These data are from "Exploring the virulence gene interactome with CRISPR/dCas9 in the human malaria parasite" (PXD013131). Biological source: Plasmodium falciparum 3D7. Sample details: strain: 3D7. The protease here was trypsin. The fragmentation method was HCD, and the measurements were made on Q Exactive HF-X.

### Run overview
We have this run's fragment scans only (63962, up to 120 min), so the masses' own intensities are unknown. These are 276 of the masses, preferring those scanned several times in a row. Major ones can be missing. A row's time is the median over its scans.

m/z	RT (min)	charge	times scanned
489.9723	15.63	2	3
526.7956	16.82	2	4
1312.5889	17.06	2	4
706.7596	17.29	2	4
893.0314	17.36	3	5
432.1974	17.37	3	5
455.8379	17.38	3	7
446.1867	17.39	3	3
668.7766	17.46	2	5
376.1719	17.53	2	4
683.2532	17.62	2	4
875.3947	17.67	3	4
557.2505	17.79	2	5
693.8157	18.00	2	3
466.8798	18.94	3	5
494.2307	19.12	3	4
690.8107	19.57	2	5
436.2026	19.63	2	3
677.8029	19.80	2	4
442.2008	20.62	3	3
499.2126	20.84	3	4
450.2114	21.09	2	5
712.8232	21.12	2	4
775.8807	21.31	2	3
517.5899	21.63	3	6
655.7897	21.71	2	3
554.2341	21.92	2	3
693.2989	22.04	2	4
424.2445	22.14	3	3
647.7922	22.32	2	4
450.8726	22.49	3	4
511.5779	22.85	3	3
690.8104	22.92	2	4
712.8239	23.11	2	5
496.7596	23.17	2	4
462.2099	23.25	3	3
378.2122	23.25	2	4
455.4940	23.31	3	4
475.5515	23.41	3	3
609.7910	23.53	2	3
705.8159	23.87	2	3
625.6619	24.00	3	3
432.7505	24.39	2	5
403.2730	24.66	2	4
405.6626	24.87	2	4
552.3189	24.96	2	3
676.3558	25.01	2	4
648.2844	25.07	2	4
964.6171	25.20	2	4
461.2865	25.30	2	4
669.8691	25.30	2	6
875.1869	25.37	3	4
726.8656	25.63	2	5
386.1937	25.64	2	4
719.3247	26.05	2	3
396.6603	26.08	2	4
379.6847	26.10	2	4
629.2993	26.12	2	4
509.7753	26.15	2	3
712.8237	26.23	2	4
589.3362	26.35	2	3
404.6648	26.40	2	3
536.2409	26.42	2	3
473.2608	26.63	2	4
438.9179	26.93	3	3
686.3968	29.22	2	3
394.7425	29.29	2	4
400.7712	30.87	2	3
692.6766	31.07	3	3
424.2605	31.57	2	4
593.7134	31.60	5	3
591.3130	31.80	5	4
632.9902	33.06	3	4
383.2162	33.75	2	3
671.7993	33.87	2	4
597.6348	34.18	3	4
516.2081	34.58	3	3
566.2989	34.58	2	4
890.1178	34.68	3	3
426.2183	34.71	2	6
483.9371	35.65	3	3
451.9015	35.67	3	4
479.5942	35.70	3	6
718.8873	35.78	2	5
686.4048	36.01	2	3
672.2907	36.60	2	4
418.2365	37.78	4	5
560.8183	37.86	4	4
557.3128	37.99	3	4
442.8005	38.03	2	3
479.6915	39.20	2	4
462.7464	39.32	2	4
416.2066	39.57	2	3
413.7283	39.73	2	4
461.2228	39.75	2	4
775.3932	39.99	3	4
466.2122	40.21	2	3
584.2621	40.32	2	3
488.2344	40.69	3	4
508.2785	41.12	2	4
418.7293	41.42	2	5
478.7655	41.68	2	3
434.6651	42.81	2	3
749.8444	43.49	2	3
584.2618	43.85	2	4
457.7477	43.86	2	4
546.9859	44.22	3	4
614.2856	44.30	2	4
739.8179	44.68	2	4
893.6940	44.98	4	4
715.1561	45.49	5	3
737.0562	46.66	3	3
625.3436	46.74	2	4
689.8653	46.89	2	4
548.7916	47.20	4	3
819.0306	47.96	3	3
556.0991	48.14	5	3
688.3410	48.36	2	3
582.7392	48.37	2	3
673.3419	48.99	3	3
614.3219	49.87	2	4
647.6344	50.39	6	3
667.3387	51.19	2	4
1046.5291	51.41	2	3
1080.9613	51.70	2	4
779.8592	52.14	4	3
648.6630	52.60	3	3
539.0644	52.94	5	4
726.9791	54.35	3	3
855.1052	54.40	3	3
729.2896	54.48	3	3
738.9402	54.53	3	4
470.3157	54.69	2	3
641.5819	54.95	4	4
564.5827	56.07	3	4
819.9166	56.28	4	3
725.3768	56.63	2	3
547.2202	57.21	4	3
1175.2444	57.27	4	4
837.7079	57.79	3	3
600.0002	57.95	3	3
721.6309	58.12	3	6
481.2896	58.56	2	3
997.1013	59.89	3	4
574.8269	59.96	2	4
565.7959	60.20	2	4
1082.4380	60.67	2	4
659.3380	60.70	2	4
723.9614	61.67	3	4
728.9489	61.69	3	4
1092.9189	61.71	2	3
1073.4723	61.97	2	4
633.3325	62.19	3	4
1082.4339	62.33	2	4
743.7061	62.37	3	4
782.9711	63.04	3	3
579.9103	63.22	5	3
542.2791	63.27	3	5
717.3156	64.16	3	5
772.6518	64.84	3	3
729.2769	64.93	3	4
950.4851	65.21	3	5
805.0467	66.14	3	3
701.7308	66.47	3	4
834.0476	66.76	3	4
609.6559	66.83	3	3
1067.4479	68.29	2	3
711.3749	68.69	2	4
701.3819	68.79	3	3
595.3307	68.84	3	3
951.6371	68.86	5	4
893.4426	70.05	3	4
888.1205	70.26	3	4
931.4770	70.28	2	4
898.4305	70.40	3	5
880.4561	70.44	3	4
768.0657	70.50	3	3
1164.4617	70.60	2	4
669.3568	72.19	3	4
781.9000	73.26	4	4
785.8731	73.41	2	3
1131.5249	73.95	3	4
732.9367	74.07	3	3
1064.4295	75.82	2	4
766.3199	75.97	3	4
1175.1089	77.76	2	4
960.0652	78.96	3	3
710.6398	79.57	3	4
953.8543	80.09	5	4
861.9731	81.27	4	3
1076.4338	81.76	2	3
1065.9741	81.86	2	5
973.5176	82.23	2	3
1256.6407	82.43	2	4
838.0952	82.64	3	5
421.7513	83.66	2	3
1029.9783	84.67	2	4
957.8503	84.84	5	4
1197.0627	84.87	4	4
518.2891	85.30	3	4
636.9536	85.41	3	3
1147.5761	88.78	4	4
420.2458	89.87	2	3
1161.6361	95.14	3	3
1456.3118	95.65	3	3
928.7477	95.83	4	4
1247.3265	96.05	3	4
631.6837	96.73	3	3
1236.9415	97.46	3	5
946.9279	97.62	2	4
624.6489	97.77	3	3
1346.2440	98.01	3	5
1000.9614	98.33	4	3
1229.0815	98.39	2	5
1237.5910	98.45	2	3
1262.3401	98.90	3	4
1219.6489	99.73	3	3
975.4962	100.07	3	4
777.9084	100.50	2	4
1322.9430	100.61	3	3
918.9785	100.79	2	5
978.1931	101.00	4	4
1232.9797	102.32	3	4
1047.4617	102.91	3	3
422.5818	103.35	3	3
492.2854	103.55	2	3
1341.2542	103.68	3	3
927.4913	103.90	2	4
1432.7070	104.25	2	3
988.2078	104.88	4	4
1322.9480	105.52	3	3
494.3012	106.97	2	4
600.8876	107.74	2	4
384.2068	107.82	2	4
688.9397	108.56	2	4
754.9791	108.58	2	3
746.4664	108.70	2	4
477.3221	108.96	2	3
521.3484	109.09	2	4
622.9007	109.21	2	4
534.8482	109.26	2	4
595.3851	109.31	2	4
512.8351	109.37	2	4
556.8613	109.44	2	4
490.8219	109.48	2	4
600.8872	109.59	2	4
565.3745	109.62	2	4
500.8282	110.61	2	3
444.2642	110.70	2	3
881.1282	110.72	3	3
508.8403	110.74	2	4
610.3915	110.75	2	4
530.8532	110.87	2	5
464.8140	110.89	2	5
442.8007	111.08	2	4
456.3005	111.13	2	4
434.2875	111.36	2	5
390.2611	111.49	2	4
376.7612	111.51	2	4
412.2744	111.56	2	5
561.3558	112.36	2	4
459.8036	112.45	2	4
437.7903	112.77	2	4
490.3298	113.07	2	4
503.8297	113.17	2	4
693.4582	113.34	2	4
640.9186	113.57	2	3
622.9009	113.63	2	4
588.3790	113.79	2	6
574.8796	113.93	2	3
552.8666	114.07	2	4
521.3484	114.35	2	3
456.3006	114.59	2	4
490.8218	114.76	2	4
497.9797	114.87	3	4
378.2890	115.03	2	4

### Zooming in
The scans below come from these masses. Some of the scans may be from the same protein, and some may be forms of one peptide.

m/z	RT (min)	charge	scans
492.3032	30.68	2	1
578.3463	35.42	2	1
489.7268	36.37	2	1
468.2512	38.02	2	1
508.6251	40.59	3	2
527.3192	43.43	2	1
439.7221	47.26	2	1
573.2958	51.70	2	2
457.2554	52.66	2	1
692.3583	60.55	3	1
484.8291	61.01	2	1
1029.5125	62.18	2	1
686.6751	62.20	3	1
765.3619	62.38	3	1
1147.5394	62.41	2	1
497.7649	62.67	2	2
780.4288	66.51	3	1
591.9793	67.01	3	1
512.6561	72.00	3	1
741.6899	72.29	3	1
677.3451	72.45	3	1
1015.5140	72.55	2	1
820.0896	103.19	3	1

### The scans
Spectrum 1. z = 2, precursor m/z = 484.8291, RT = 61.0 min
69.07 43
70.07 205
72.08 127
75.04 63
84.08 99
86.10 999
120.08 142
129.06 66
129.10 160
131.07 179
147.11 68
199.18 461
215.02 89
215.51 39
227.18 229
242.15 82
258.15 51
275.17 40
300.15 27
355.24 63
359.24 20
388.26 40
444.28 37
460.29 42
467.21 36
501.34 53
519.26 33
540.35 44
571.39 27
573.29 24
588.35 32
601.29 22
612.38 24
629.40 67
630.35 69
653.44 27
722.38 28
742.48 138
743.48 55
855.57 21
Suggested sequence: IIIQLLQK
Estimated confidence: 99%
Matched peaks:
84.08	imm K-17
86.10	imm L/I
129.10	y1-18
147.11	y1
199.18	a2
227.18	b2
242.15	int IQ
258.15	y2-17
275.17	y2
355.24	int IIQ
388.26	y3
501.34	y4
612.38	y5-17
629.40	y5
742.48	y6
855.57	y7

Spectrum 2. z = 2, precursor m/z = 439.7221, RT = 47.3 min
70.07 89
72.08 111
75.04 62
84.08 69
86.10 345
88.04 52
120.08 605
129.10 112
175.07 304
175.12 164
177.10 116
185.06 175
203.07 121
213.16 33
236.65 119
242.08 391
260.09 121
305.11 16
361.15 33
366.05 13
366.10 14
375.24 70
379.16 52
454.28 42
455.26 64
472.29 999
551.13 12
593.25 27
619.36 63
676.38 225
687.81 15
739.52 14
Suggested sequence: DSGFPSIR
Estimated confidence: 99%
Matched peaks:
70.07	imm P
86.10	imm L/I
88.04	a1
120.08	imm F
175.07	a2
175.12	y1
185.06	b2-18
203.07	b2
236.65	y4^2+
242.08	b3-18
260.09	b3
375.24	y3
454.28	y4-18
455.26	y4-17
472.29	y4
619.36	y5
676.38	y6

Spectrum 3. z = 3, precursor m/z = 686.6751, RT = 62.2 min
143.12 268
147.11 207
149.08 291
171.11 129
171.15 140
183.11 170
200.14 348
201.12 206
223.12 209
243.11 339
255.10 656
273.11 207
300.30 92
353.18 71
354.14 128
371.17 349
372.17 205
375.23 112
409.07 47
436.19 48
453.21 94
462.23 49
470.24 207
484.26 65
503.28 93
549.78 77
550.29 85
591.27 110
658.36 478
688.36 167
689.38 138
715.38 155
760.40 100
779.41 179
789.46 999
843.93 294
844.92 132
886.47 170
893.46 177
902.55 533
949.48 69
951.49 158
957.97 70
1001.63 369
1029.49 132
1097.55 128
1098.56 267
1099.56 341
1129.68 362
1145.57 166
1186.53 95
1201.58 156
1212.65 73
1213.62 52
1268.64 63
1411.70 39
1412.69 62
Suggested sequence: (ac)-TEVEQQRGSELTPWVEK
Estimated confidence: 99%
Matched peaks:
147.11	y1
255.10	b2-18
273.11	b2
372.17	b3
375.23	y3
484.26	int TPWV
658.36	y5
715.38	y12^2+
779.41	y13^2+
843.93	y14^2+
893.46	y15^2+
949.48	y16-17^2+
957.97	y16^2+
1145.57	y10
1186.53	b10

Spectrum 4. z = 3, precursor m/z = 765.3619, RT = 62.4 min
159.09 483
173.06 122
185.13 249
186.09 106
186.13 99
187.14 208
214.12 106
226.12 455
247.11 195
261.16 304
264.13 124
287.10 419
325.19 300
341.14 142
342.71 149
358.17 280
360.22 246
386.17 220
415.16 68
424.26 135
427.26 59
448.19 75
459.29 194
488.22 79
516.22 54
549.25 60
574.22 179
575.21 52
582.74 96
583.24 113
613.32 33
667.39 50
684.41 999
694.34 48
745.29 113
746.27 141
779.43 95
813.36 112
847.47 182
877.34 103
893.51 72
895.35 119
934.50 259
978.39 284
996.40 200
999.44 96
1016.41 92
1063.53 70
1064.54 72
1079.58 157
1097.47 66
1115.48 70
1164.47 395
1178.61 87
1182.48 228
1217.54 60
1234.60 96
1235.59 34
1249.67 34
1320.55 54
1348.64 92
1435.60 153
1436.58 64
Suggested sequence: GDNVFDGQINGNESYPQVVNK
Estimated confidence: 99%
Matched peaks:
173.06	b2
261.16	y2
287.10	b3
325.19	int PQV
342.71	y6^2+
358.17	a4
360.22	y3
386.17	b4
415.16	int NGNE
424.26	int PQVV
448.19	int FDGQ
459.29	y4
667.39	y6-17
684.41	y6
847.47	y7
934.50	y8
1234.60	y11
1348.64	y12

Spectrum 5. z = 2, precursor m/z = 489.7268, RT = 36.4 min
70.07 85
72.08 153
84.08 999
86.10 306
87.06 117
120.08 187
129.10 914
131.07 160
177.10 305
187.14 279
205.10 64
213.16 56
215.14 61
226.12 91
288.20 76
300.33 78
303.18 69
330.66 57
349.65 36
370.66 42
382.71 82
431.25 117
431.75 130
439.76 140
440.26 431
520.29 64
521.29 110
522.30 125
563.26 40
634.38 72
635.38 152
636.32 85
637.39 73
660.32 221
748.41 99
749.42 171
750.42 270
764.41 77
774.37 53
Suggested sequence: GFNPMEQR
Estimated confidence: 98%
Matched peaks:
70.07	imm P
87.06	imm N
120.08	imm F
177.10	a2
205.10	b2
303.18	y2
330.66	y5^2+
563.26	y4
660.32	y5
774.37	y6

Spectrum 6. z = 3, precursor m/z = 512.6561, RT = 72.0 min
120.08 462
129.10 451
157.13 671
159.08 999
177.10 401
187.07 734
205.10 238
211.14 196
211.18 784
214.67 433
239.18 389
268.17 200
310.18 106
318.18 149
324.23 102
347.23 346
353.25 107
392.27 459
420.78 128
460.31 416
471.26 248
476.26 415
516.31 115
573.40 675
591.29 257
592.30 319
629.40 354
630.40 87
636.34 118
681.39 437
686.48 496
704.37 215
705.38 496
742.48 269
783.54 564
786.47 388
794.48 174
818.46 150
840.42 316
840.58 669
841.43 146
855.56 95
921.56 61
Suggested sequence: KDNIPLILLQQIK
Estimated confidence: 90%
Matched peaks:
129.10	y1-18
471.26	b4
516.31	y4
629.40	y5
681.39	b6
742.48	y6
794.48	b7
855.56	y7

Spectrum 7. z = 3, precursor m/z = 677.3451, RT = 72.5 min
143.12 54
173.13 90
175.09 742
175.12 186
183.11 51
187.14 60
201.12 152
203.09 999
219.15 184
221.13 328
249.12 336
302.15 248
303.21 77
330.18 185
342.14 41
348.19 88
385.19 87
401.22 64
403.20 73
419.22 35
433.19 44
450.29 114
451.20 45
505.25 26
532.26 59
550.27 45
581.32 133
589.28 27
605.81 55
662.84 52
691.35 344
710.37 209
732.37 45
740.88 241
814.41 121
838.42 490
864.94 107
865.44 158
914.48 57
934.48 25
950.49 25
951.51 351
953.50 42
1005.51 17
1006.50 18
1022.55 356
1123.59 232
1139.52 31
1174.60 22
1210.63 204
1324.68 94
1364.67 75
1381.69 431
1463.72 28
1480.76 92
Suggested sequence: MAVTFVGNSTAIQEMFKR
Estimated confidence: 99%
Matched peaks:
173.13	int VT-28
175.09	a2
175.12	y1
183.11	int VT-18
201.12	int VT
203.09	b2
221.13	int TF-28
249.12	int TF
302.15	b3
303.21	y2
330.18	int VTF-18
348.19	int VTF
385.19	b4-18
403.20	b4
450.29	y3
532.26	b5-18
550.27	b5
581.32	y4
605.81	y10^2+
662.84	y11^2+
691.35	y12^2+
710.37	y5
732.37	y13-17^2+
740.88	y13^2+
814.41	y14^2+
838.42	y6
864.94	y15^2+
865.44	y15^2+ isotope
914.48	y16^2+
934.48	y7-17
951.51	y7
1005.51	y8-17
1022.55	y8
1123.59	y9
1174.60	b12-18
1210.63	y10
1324.68	y11
1364.67	y12-17
1381.69	y12
1463.72	y13-17
1480.76	y13

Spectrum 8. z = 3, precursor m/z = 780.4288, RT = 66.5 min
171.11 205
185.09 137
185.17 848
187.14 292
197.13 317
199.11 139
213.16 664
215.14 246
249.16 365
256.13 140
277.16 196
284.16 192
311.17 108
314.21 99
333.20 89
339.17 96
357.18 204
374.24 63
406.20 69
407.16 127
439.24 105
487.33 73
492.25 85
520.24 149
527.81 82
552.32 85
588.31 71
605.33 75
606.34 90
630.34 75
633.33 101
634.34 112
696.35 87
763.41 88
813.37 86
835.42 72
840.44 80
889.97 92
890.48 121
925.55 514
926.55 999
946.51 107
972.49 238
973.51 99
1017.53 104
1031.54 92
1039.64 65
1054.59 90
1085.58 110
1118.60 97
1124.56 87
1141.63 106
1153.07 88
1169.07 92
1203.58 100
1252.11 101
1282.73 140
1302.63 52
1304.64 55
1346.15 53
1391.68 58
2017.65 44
Suggested sequence: YRPNVLNDIISHEQVISTIK
Estimated confidence: 90%
Matched peaks:
527.81	y9^2+
630.34	b5
634.34	b11-18^2+
840.44	b14^2+
889.97	b15^2+
890.48	b15^2+ isotope
946.51	b16^2+
972.49	b8
1031.54	b18-18^2+
1054.59	y9
1085.58	b9
1141.63	y10
Further peaks fit a co-eluting peptide: IYENIPNNILLNK/2 at m/z 779.43, with b2 277.16, y3 374.24, b3 406.20, y4 487.33, b4 520.24, b5 633.33, y8 925.55

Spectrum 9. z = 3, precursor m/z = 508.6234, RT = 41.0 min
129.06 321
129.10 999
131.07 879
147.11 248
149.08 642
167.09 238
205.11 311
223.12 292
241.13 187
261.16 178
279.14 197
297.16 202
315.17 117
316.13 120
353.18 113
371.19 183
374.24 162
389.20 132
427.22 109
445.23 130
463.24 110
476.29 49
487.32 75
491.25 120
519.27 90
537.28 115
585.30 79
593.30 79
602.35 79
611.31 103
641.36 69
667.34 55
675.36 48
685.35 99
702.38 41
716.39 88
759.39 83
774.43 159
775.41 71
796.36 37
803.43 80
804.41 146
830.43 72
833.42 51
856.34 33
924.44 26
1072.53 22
Suggested sequence: IKLPNQNNDILNK
Estimated confidence: 90%
Matched peaks:
129.10	y1-18
147.11	y1
261.16	y2
374.24	y3
487.32	y4
519.27	b9^2+
585.30	y10^2+
602.35	y5
716.39	y6
830.43	y7
1072.53	y9

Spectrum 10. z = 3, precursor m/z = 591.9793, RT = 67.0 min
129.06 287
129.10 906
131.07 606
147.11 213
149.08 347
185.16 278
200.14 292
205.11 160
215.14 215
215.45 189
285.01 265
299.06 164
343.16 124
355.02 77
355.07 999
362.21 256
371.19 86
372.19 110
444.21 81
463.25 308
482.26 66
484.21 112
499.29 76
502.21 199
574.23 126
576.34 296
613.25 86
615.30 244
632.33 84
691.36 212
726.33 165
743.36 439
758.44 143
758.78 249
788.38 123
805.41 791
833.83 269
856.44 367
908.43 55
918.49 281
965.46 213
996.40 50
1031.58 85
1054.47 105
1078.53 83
Suggested sequence: DEKEIQILNDLTSQK
Estimated confidence: 99%
Matched peaks:
129.10	y1-18
147.11	y1
343.16	int LND
362.21	y3
371.19	int EIQ
372.19	b6^2+
444.21	int NDLT
463.25	y4
484.21	b4-18
499.29	int KEIQ
502.21	b4
576.34	y5
615.30	b5
691.36	y6
726.33	b6-17
743.36	b6
788.38	y7-17
805.41	y7
856.44	b7
918.49	y8
1031.58	y9

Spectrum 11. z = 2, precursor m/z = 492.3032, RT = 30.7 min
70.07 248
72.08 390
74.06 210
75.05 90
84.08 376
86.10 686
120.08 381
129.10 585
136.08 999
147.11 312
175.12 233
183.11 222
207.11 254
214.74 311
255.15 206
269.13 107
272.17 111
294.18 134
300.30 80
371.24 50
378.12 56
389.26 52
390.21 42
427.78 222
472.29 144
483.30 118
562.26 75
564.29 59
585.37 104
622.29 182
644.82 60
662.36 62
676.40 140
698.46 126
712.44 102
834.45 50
Suggested sequence: ERIITVPR
Estimated confidence: 99%
Matched peaks:
70.07	imm P
72.08	imm V
74.06	imm T
86.10	imm L/I
175.12	y1
255.15	y2-17
269.13	b2-17
272.17	y2
371.24	y3
427.78	y7^2+
472.29	y4
483.30	prec-18^2+
585.37	y5
698.46	y6
712.44	b6

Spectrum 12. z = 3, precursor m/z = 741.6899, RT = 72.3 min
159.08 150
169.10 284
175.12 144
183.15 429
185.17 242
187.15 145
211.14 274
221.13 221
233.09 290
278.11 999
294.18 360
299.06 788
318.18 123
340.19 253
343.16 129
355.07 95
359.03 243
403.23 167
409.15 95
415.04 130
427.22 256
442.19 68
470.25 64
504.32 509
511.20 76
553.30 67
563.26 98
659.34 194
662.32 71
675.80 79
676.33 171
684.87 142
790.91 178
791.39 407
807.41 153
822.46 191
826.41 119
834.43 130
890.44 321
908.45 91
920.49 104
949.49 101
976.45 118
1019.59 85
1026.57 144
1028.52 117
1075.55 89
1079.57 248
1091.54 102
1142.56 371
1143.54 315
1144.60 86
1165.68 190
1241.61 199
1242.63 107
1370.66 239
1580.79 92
Suggested sequence: YNMFSPIEVNGDNTHPLFK
Estimated confidence: 99%
Matched peaks:
278.11	b2
294.18	y2
340.19	int PIE
343.16	int EVN
409.15	b3
427.22	int SPIE
504.32	y4
553.30	int PIEVN
563.26	y10-17^2+
790.91	y14^2+
834.43	y15^2+
1028.52	y9
1142.56	y10
1241.61	y11
1370.66	y12
1580.79	y14

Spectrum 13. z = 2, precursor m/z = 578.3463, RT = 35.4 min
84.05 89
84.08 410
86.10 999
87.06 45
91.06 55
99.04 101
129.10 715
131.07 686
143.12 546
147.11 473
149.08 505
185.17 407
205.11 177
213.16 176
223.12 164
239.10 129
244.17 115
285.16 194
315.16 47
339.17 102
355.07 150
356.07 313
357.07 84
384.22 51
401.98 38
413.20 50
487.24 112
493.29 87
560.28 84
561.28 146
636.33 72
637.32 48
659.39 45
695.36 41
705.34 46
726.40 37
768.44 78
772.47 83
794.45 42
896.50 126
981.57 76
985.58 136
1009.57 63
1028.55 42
Suggested sequence: GINVIRDQIK
Estimated confidence: 99%
Matched peaks:
84.05	imm Q-17
84.08	imm K-17
86.10	imm L/I
87.06	imm N
129.10	y1-18
143.12	a2
147.11	y1
285.16	b3
384.22	b4
493.29	y8^2+
659.39	y5
768.44	b7
772.47	y6
896.50	b8
985.58	y8
1009.57	b9

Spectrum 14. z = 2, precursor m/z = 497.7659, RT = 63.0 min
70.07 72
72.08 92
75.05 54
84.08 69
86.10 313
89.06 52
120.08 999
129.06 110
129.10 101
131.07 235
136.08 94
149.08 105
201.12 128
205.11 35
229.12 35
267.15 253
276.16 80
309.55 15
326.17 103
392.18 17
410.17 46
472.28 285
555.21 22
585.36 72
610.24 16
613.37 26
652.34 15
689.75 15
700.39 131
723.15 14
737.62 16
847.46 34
Suggested sequence: FFDIPVEK
Estimated confidence: 99%
Matched peaks:
70.07	imm P
72.08	imm V
84.08	imm K-17
86.10	imm L/I
120.08	imm F
129.10	y1-18
201.12	int DI-28
229.12	int DI
267.15	a2
276.16	y2
326.17	int DIP
410.17	b3
472.28	y4
585.36	y5
700.39	y6
847.46	y7

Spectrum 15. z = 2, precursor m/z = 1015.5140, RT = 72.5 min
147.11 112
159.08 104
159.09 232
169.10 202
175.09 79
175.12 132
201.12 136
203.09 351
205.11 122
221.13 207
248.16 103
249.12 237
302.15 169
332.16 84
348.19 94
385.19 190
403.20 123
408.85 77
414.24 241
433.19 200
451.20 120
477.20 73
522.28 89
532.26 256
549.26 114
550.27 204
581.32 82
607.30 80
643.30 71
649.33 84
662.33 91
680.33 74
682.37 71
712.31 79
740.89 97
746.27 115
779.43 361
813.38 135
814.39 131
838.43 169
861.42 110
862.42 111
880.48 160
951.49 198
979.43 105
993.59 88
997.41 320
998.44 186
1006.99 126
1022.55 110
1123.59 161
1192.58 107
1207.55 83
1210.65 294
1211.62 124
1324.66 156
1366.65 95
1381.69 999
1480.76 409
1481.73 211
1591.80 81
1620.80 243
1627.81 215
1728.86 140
The same neutral mass as scan 7, at another charge and at about the same time. Recurring here: scan 7's y7, y8, y9, y10, y11, y12, y13 and y13^2+.
Suggested sequence: MAVTFVGNSTAIQEMFKR
Estimated confidence: 99%
Matched peaks:
175.09	a2
175.12	y1
201.12	int VT
203.09	b2
221.13	int TF-28
249.12	int TF
302.15	b3
348.19	int VTF
385.19	b4-18
403.20	b4
414.24	int TAIQ
522.28	a5
532.26	b5-18
550.27	b5
581.32	y4
649.33	b6
740.89	y13^2+
838.43	y6
951.49	y7
1006.99	prec-17^2+
1022.55	y8
1123.59	y9
1192.58	b12
1210.65	y10
1324.66	y11
1381.69	y12
1480.76	y13
1627.81	y14
1728.86	y15

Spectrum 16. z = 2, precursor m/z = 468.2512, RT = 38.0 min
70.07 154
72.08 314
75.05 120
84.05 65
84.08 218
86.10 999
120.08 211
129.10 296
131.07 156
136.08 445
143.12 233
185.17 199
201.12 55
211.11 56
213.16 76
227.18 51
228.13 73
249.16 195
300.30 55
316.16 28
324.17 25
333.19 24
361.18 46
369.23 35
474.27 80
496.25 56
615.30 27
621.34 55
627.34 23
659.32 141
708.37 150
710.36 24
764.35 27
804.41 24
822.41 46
Suggested sequence: INSFIEGR
Estimated confidence: 99%
Matched peaks:
84.05	imm E-18
86.10	imm L/I
120.08	imm F
211.11	b2-17
228.13	b2
361.18	y3
474.27	y4
621.34	y5
708.37	y6
804.41	y7-18
822.41	y7

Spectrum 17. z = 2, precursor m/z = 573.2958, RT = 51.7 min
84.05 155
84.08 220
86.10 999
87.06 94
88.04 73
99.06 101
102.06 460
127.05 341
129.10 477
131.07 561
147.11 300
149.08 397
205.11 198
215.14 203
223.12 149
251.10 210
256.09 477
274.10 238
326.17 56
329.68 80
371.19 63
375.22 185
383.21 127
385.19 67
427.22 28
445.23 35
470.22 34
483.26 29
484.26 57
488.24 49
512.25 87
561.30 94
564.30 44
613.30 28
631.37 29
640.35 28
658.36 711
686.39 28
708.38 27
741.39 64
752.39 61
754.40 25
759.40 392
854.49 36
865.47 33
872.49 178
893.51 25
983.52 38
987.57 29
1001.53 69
Relative to scan 3, the neutral mass is about 912.43 Da lighter. Shared peaks include scan 3's y1, y3 and y5. Moved by the same mass: that scan's b10 to 274.10 (b3 here).
Suggested sequence: GSELTPWVEK
Estimated confidence: 99%
Matched peaks:
84.05	imm E-18
84.08	imm K-17
86.10	imm L/I
102.06	imm E
127.05	b2-18
129.10	y1-18
147.11	y1
215.14	int LT
256.09	b3-18
274.10	b3
329.68	y5^2+
375.22	y3
383.21	int PWV
385.19	int TPW
470.22	b5-18
484.26	int TPWV
488.24	b5
512.25	int PWVE
561.30	y4
564.30	prec-18^2+
640.35	y5-18
658.36	y5
741.39	y6-18
759.40	y6
872.49	y7
983.52	y8-18
1001.53	y8

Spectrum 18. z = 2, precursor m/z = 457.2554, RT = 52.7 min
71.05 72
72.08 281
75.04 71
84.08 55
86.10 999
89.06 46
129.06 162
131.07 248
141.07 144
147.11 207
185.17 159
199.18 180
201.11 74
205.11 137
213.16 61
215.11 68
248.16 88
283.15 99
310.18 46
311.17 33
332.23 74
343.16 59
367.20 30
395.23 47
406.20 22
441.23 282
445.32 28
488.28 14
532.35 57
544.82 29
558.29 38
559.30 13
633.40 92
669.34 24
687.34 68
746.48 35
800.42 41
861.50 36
Suggested sequence: ILEYFTK
Estimated confidence: 99%
Matched peaks:
84.08	imm K-17
86.10	imm L/I
147.11	y1
199.18	a2
248.16	y2
395.23	y3
406.20	int LEY
558.29	y4
687.34	y5
800.42	y6

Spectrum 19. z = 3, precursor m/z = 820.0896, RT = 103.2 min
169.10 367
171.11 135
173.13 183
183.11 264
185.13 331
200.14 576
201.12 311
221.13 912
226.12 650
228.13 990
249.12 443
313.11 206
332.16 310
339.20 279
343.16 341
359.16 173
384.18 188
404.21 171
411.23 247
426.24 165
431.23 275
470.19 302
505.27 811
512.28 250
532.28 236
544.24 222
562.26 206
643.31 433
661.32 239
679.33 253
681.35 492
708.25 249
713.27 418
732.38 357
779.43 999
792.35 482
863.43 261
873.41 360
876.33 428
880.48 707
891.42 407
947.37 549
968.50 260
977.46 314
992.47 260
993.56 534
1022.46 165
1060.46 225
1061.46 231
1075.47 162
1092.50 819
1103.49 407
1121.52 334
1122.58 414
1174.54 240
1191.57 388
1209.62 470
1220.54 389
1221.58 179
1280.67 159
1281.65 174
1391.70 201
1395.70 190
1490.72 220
Suggested sequence: NLDPQISSLVSLVDNMNITQEK
Estimated confidence: 99%
Matched peaks:
200.14	a2
228.13	b2
339.20	int PQI
343.16	b3
359.16	int TQE
404.21	y3
426.24	int PQIS
505.27	y4
681.35	b6
732.38	y6
863.43	y7
968.50	b9
1075.47	y9-17
1092.50	y9
1174.54	y10-17
1191.57	y10
1391.70	y12

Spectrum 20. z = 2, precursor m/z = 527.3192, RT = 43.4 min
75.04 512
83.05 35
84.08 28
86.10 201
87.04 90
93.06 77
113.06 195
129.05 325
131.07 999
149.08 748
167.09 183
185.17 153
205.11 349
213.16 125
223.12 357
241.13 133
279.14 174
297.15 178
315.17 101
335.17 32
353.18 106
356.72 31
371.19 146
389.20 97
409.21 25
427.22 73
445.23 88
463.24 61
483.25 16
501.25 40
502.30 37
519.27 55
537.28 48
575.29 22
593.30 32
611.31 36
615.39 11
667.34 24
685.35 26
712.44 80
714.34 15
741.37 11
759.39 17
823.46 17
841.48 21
Suggested sequence: VLEPIIQNK
Estimated confidence: 90%
Matched peaks:
84.08	imm K-17
86.10	imm L/I
185.17	a2
213.16	b2
356.72	y6^2+
502.30	y4
615.39	y5
712.44	y6
823.46	y7-18
841.48	y7

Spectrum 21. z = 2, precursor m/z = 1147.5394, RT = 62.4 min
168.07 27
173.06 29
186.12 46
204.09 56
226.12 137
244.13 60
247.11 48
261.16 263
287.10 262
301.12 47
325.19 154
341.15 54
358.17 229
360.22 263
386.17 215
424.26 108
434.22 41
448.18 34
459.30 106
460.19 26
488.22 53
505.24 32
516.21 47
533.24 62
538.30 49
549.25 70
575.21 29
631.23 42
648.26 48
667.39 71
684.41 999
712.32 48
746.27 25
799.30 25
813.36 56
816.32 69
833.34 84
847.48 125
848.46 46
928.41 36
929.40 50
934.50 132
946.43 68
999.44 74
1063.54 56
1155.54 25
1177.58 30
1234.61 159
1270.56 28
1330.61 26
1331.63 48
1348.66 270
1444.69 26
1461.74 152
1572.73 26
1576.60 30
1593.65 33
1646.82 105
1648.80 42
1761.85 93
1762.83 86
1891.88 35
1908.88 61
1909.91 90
Same neutral mass as scan 4, in a different charge state and at about the same time. The peaks in common include scan 4's y2, y3, y4, y6, y7, y8, y11 and y12.
Suggested sequence: GDNVFDGQINGNESYPQVVNK
Estimated confidence: 99%
Matched peaks:
173.06	b2
226.12	int PQ
244.13	y2-17
261.16	y2
287.10	b3
301.12	int DGQ
325.19	int PQV
358.17	a4
360.22	y3
386.17	b4
424.26	int PQVV
448.18	int FDGQ
459.30	y4
505.24	a5
516.21	b5-17
533.24	b5
538.30	int PQVVN
631.23	b6-17
648.26	b6
667.39	y6-17
684.41	y6
816.32	b8-17
833.34	b8
847.48	y7
928.41	b9-18
929.40	b9-17
934.50	y8
946.43	b9
1063.54	y9
1177.58	y10
1234.61	y11
1331.63	y12-17
1348.66	y12
1444.69	y13-17
1461.74	y13
1593.65	b15-17
1646.82	y15
1761.85	y16
1891.88	y17-17

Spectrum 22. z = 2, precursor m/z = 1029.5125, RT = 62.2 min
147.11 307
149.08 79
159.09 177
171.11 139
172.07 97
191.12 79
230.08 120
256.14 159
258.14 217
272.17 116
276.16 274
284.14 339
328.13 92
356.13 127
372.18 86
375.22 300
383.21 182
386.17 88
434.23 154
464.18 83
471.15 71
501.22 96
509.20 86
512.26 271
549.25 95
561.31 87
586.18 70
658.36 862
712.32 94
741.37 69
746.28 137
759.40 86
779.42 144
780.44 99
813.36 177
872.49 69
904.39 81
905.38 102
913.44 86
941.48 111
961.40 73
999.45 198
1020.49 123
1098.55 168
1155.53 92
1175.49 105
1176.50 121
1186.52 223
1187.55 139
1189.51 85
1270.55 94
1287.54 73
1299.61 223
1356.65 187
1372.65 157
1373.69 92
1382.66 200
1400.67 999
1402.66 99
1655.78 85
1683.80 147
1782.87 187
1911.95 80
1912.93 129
The same neutral mass as scan 3, in a different charge state and at about the same time. Recurring here: that scan's b3, b10, y1, y3 and y5.
Suggested sequence: (ac)-TEVEQQRGSELTPWVEK
Estimated confidence: 99%
Matched peaks:
147.11	y1
159.09	imm W
256.14	int PW-28
258.14	y2-18
276.16	y2
284.14	int PW
372.18	b3
375.22	y3
383.21	int PWV
386.17	int EQQ
501.22	b4
561.31	y4
658.36	y5
759.40	y6
872.49	y7
913.44	b7
1186.52	b10
1299.61	b11
1382.66	b12-18
1400.67	b12
1683.80	b14
1782.87	b15

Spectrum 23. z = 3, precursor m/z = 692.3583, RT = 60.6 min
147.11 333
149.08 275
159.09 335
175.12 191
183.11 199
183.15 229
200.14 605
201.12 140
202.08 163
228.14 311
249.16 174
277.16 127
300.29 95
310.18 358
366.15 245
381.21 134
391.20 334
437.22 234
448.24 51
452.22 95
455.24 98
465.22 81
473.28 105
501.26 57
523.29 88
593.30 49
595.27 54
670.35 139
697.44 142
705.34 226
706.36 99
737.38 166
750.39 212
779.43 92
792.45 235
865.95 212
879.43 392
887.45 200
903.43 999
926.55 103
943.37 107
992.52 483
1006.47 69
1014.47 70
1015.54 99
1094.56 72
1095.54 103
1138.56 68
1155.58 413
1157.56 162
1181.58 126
Suggested sequence: unknown

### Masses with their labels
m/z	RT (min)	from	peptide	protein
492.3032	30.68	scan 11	ERIITVPR	Inner membrane complex protein 1g, putative (Q8I3K7)
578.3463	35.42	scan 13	GINVIRDQIK	Replication factor C subunit 3, putative (Q8IKK4)
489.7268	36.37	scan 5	GFNPMEQR	Plasmodium RESA N-terminal domain-containing protein (Q8IAK9)
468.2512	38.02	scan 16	INSFIEGR	Uncharacterized protein (Q8IE76)
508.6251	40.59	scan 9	IKLPNQNNDILNK	Signal recognition particle subunit SRP19 (Q8I5P4)
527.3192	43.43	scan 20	VLEPIIQNK	Inner membrane complex protein 1g, putative (Q8I3K7)
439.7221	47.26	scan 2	DSGFPSIR	Inner membrane complex protein 1g, putative (Q8I3K7)
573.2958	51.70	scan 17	GSELTPWVEK	Replication factor C subunit 3, putative (Q8IKK4)
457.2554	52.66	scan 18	ILEYFTK	Replication factor C subunit 3, putative (Q8IKK4)
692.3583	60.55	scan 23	unlabelled	-
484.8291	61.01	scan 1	IIIQLLQK	Glutathione peroxidase (Q8I5T2)
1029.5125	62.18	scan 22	(ac)-TEVEQQRGSELTPWVEK	Replication factor C subunit 3, putative (Q8IKK4)
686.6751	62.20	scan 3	(ac)-TEVEQQRGSELTPWVEK	Replication factor C subunit 3, putative (Q8IKK4)
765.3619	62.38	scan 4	GDNVFDGQINGNESYPQVVNK	Inner membrane complex protein 1g, putative (Q8I3K7)
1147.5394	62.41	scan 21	GDNVFDGQINGNESYPQVVNK	Inner membrane complex protein 1g, putative (Q8I3K7)
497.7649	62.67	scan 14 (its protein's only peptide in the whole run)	FFDIPVEK	Alanine--tRNA ligase (Q8ID31) (rests on one peptide)
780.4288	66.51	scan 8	YRPNVLNDIISHEQVISTIK	Replication factor C subunit 3, putative (Q8IKK4)
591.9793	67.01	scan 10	DEKEIQILNDLTSQK	Inner membrane complex protein 1g, putative (Q8I3K7)
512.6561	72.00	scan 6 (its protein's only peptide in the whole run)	KDNIPLILLQQIK	Uncharacterized protein (Q8IBF4) (rests on one peptide)
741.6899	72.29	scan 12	YNMFSPIEVNGDNTHPLFK	Glutathione peroxidase (Q8I5T2)
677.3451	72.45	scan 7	MAVTFVGNSTAIQEMFKR	PF10_0084 (or a close relative)
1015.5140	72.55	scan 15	MAVTFVGNSTAIQEMFKR	PF10_0084 (or a close relative)
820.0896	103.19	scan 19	NLDPQISSLVSLVDNMNITQEK	a variant or close relative of Pfmc-2TM Maurer's cleft two transmembrane protein (Q8IIY1)

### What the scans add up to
- Scans 1 and 12: 2 peptides of Glutathione peroxidase (PF3D7_1212000, Q8I5T2). These scans cover residues 130-148 and 198-205 of its 205 residues.
- Scans 2, 4, 10, 11, 20 and 21: 5 peptides of Inner membrane complex protein 1g, putative (PF3D7_0525800, Q8I3K7). These scans cover residues 13-33, 39-47, 130-137, 194-208 and 276-283 of its 300 residues.
- Scans 3, 8, 13, 17, 18 and 22: 5 peptides of Replication factor C subunit 3, putative (PF3D7_1463200, Q8IKK4). These scans cover residues 2-38, 89-98 and 248-254 of its 344 residues.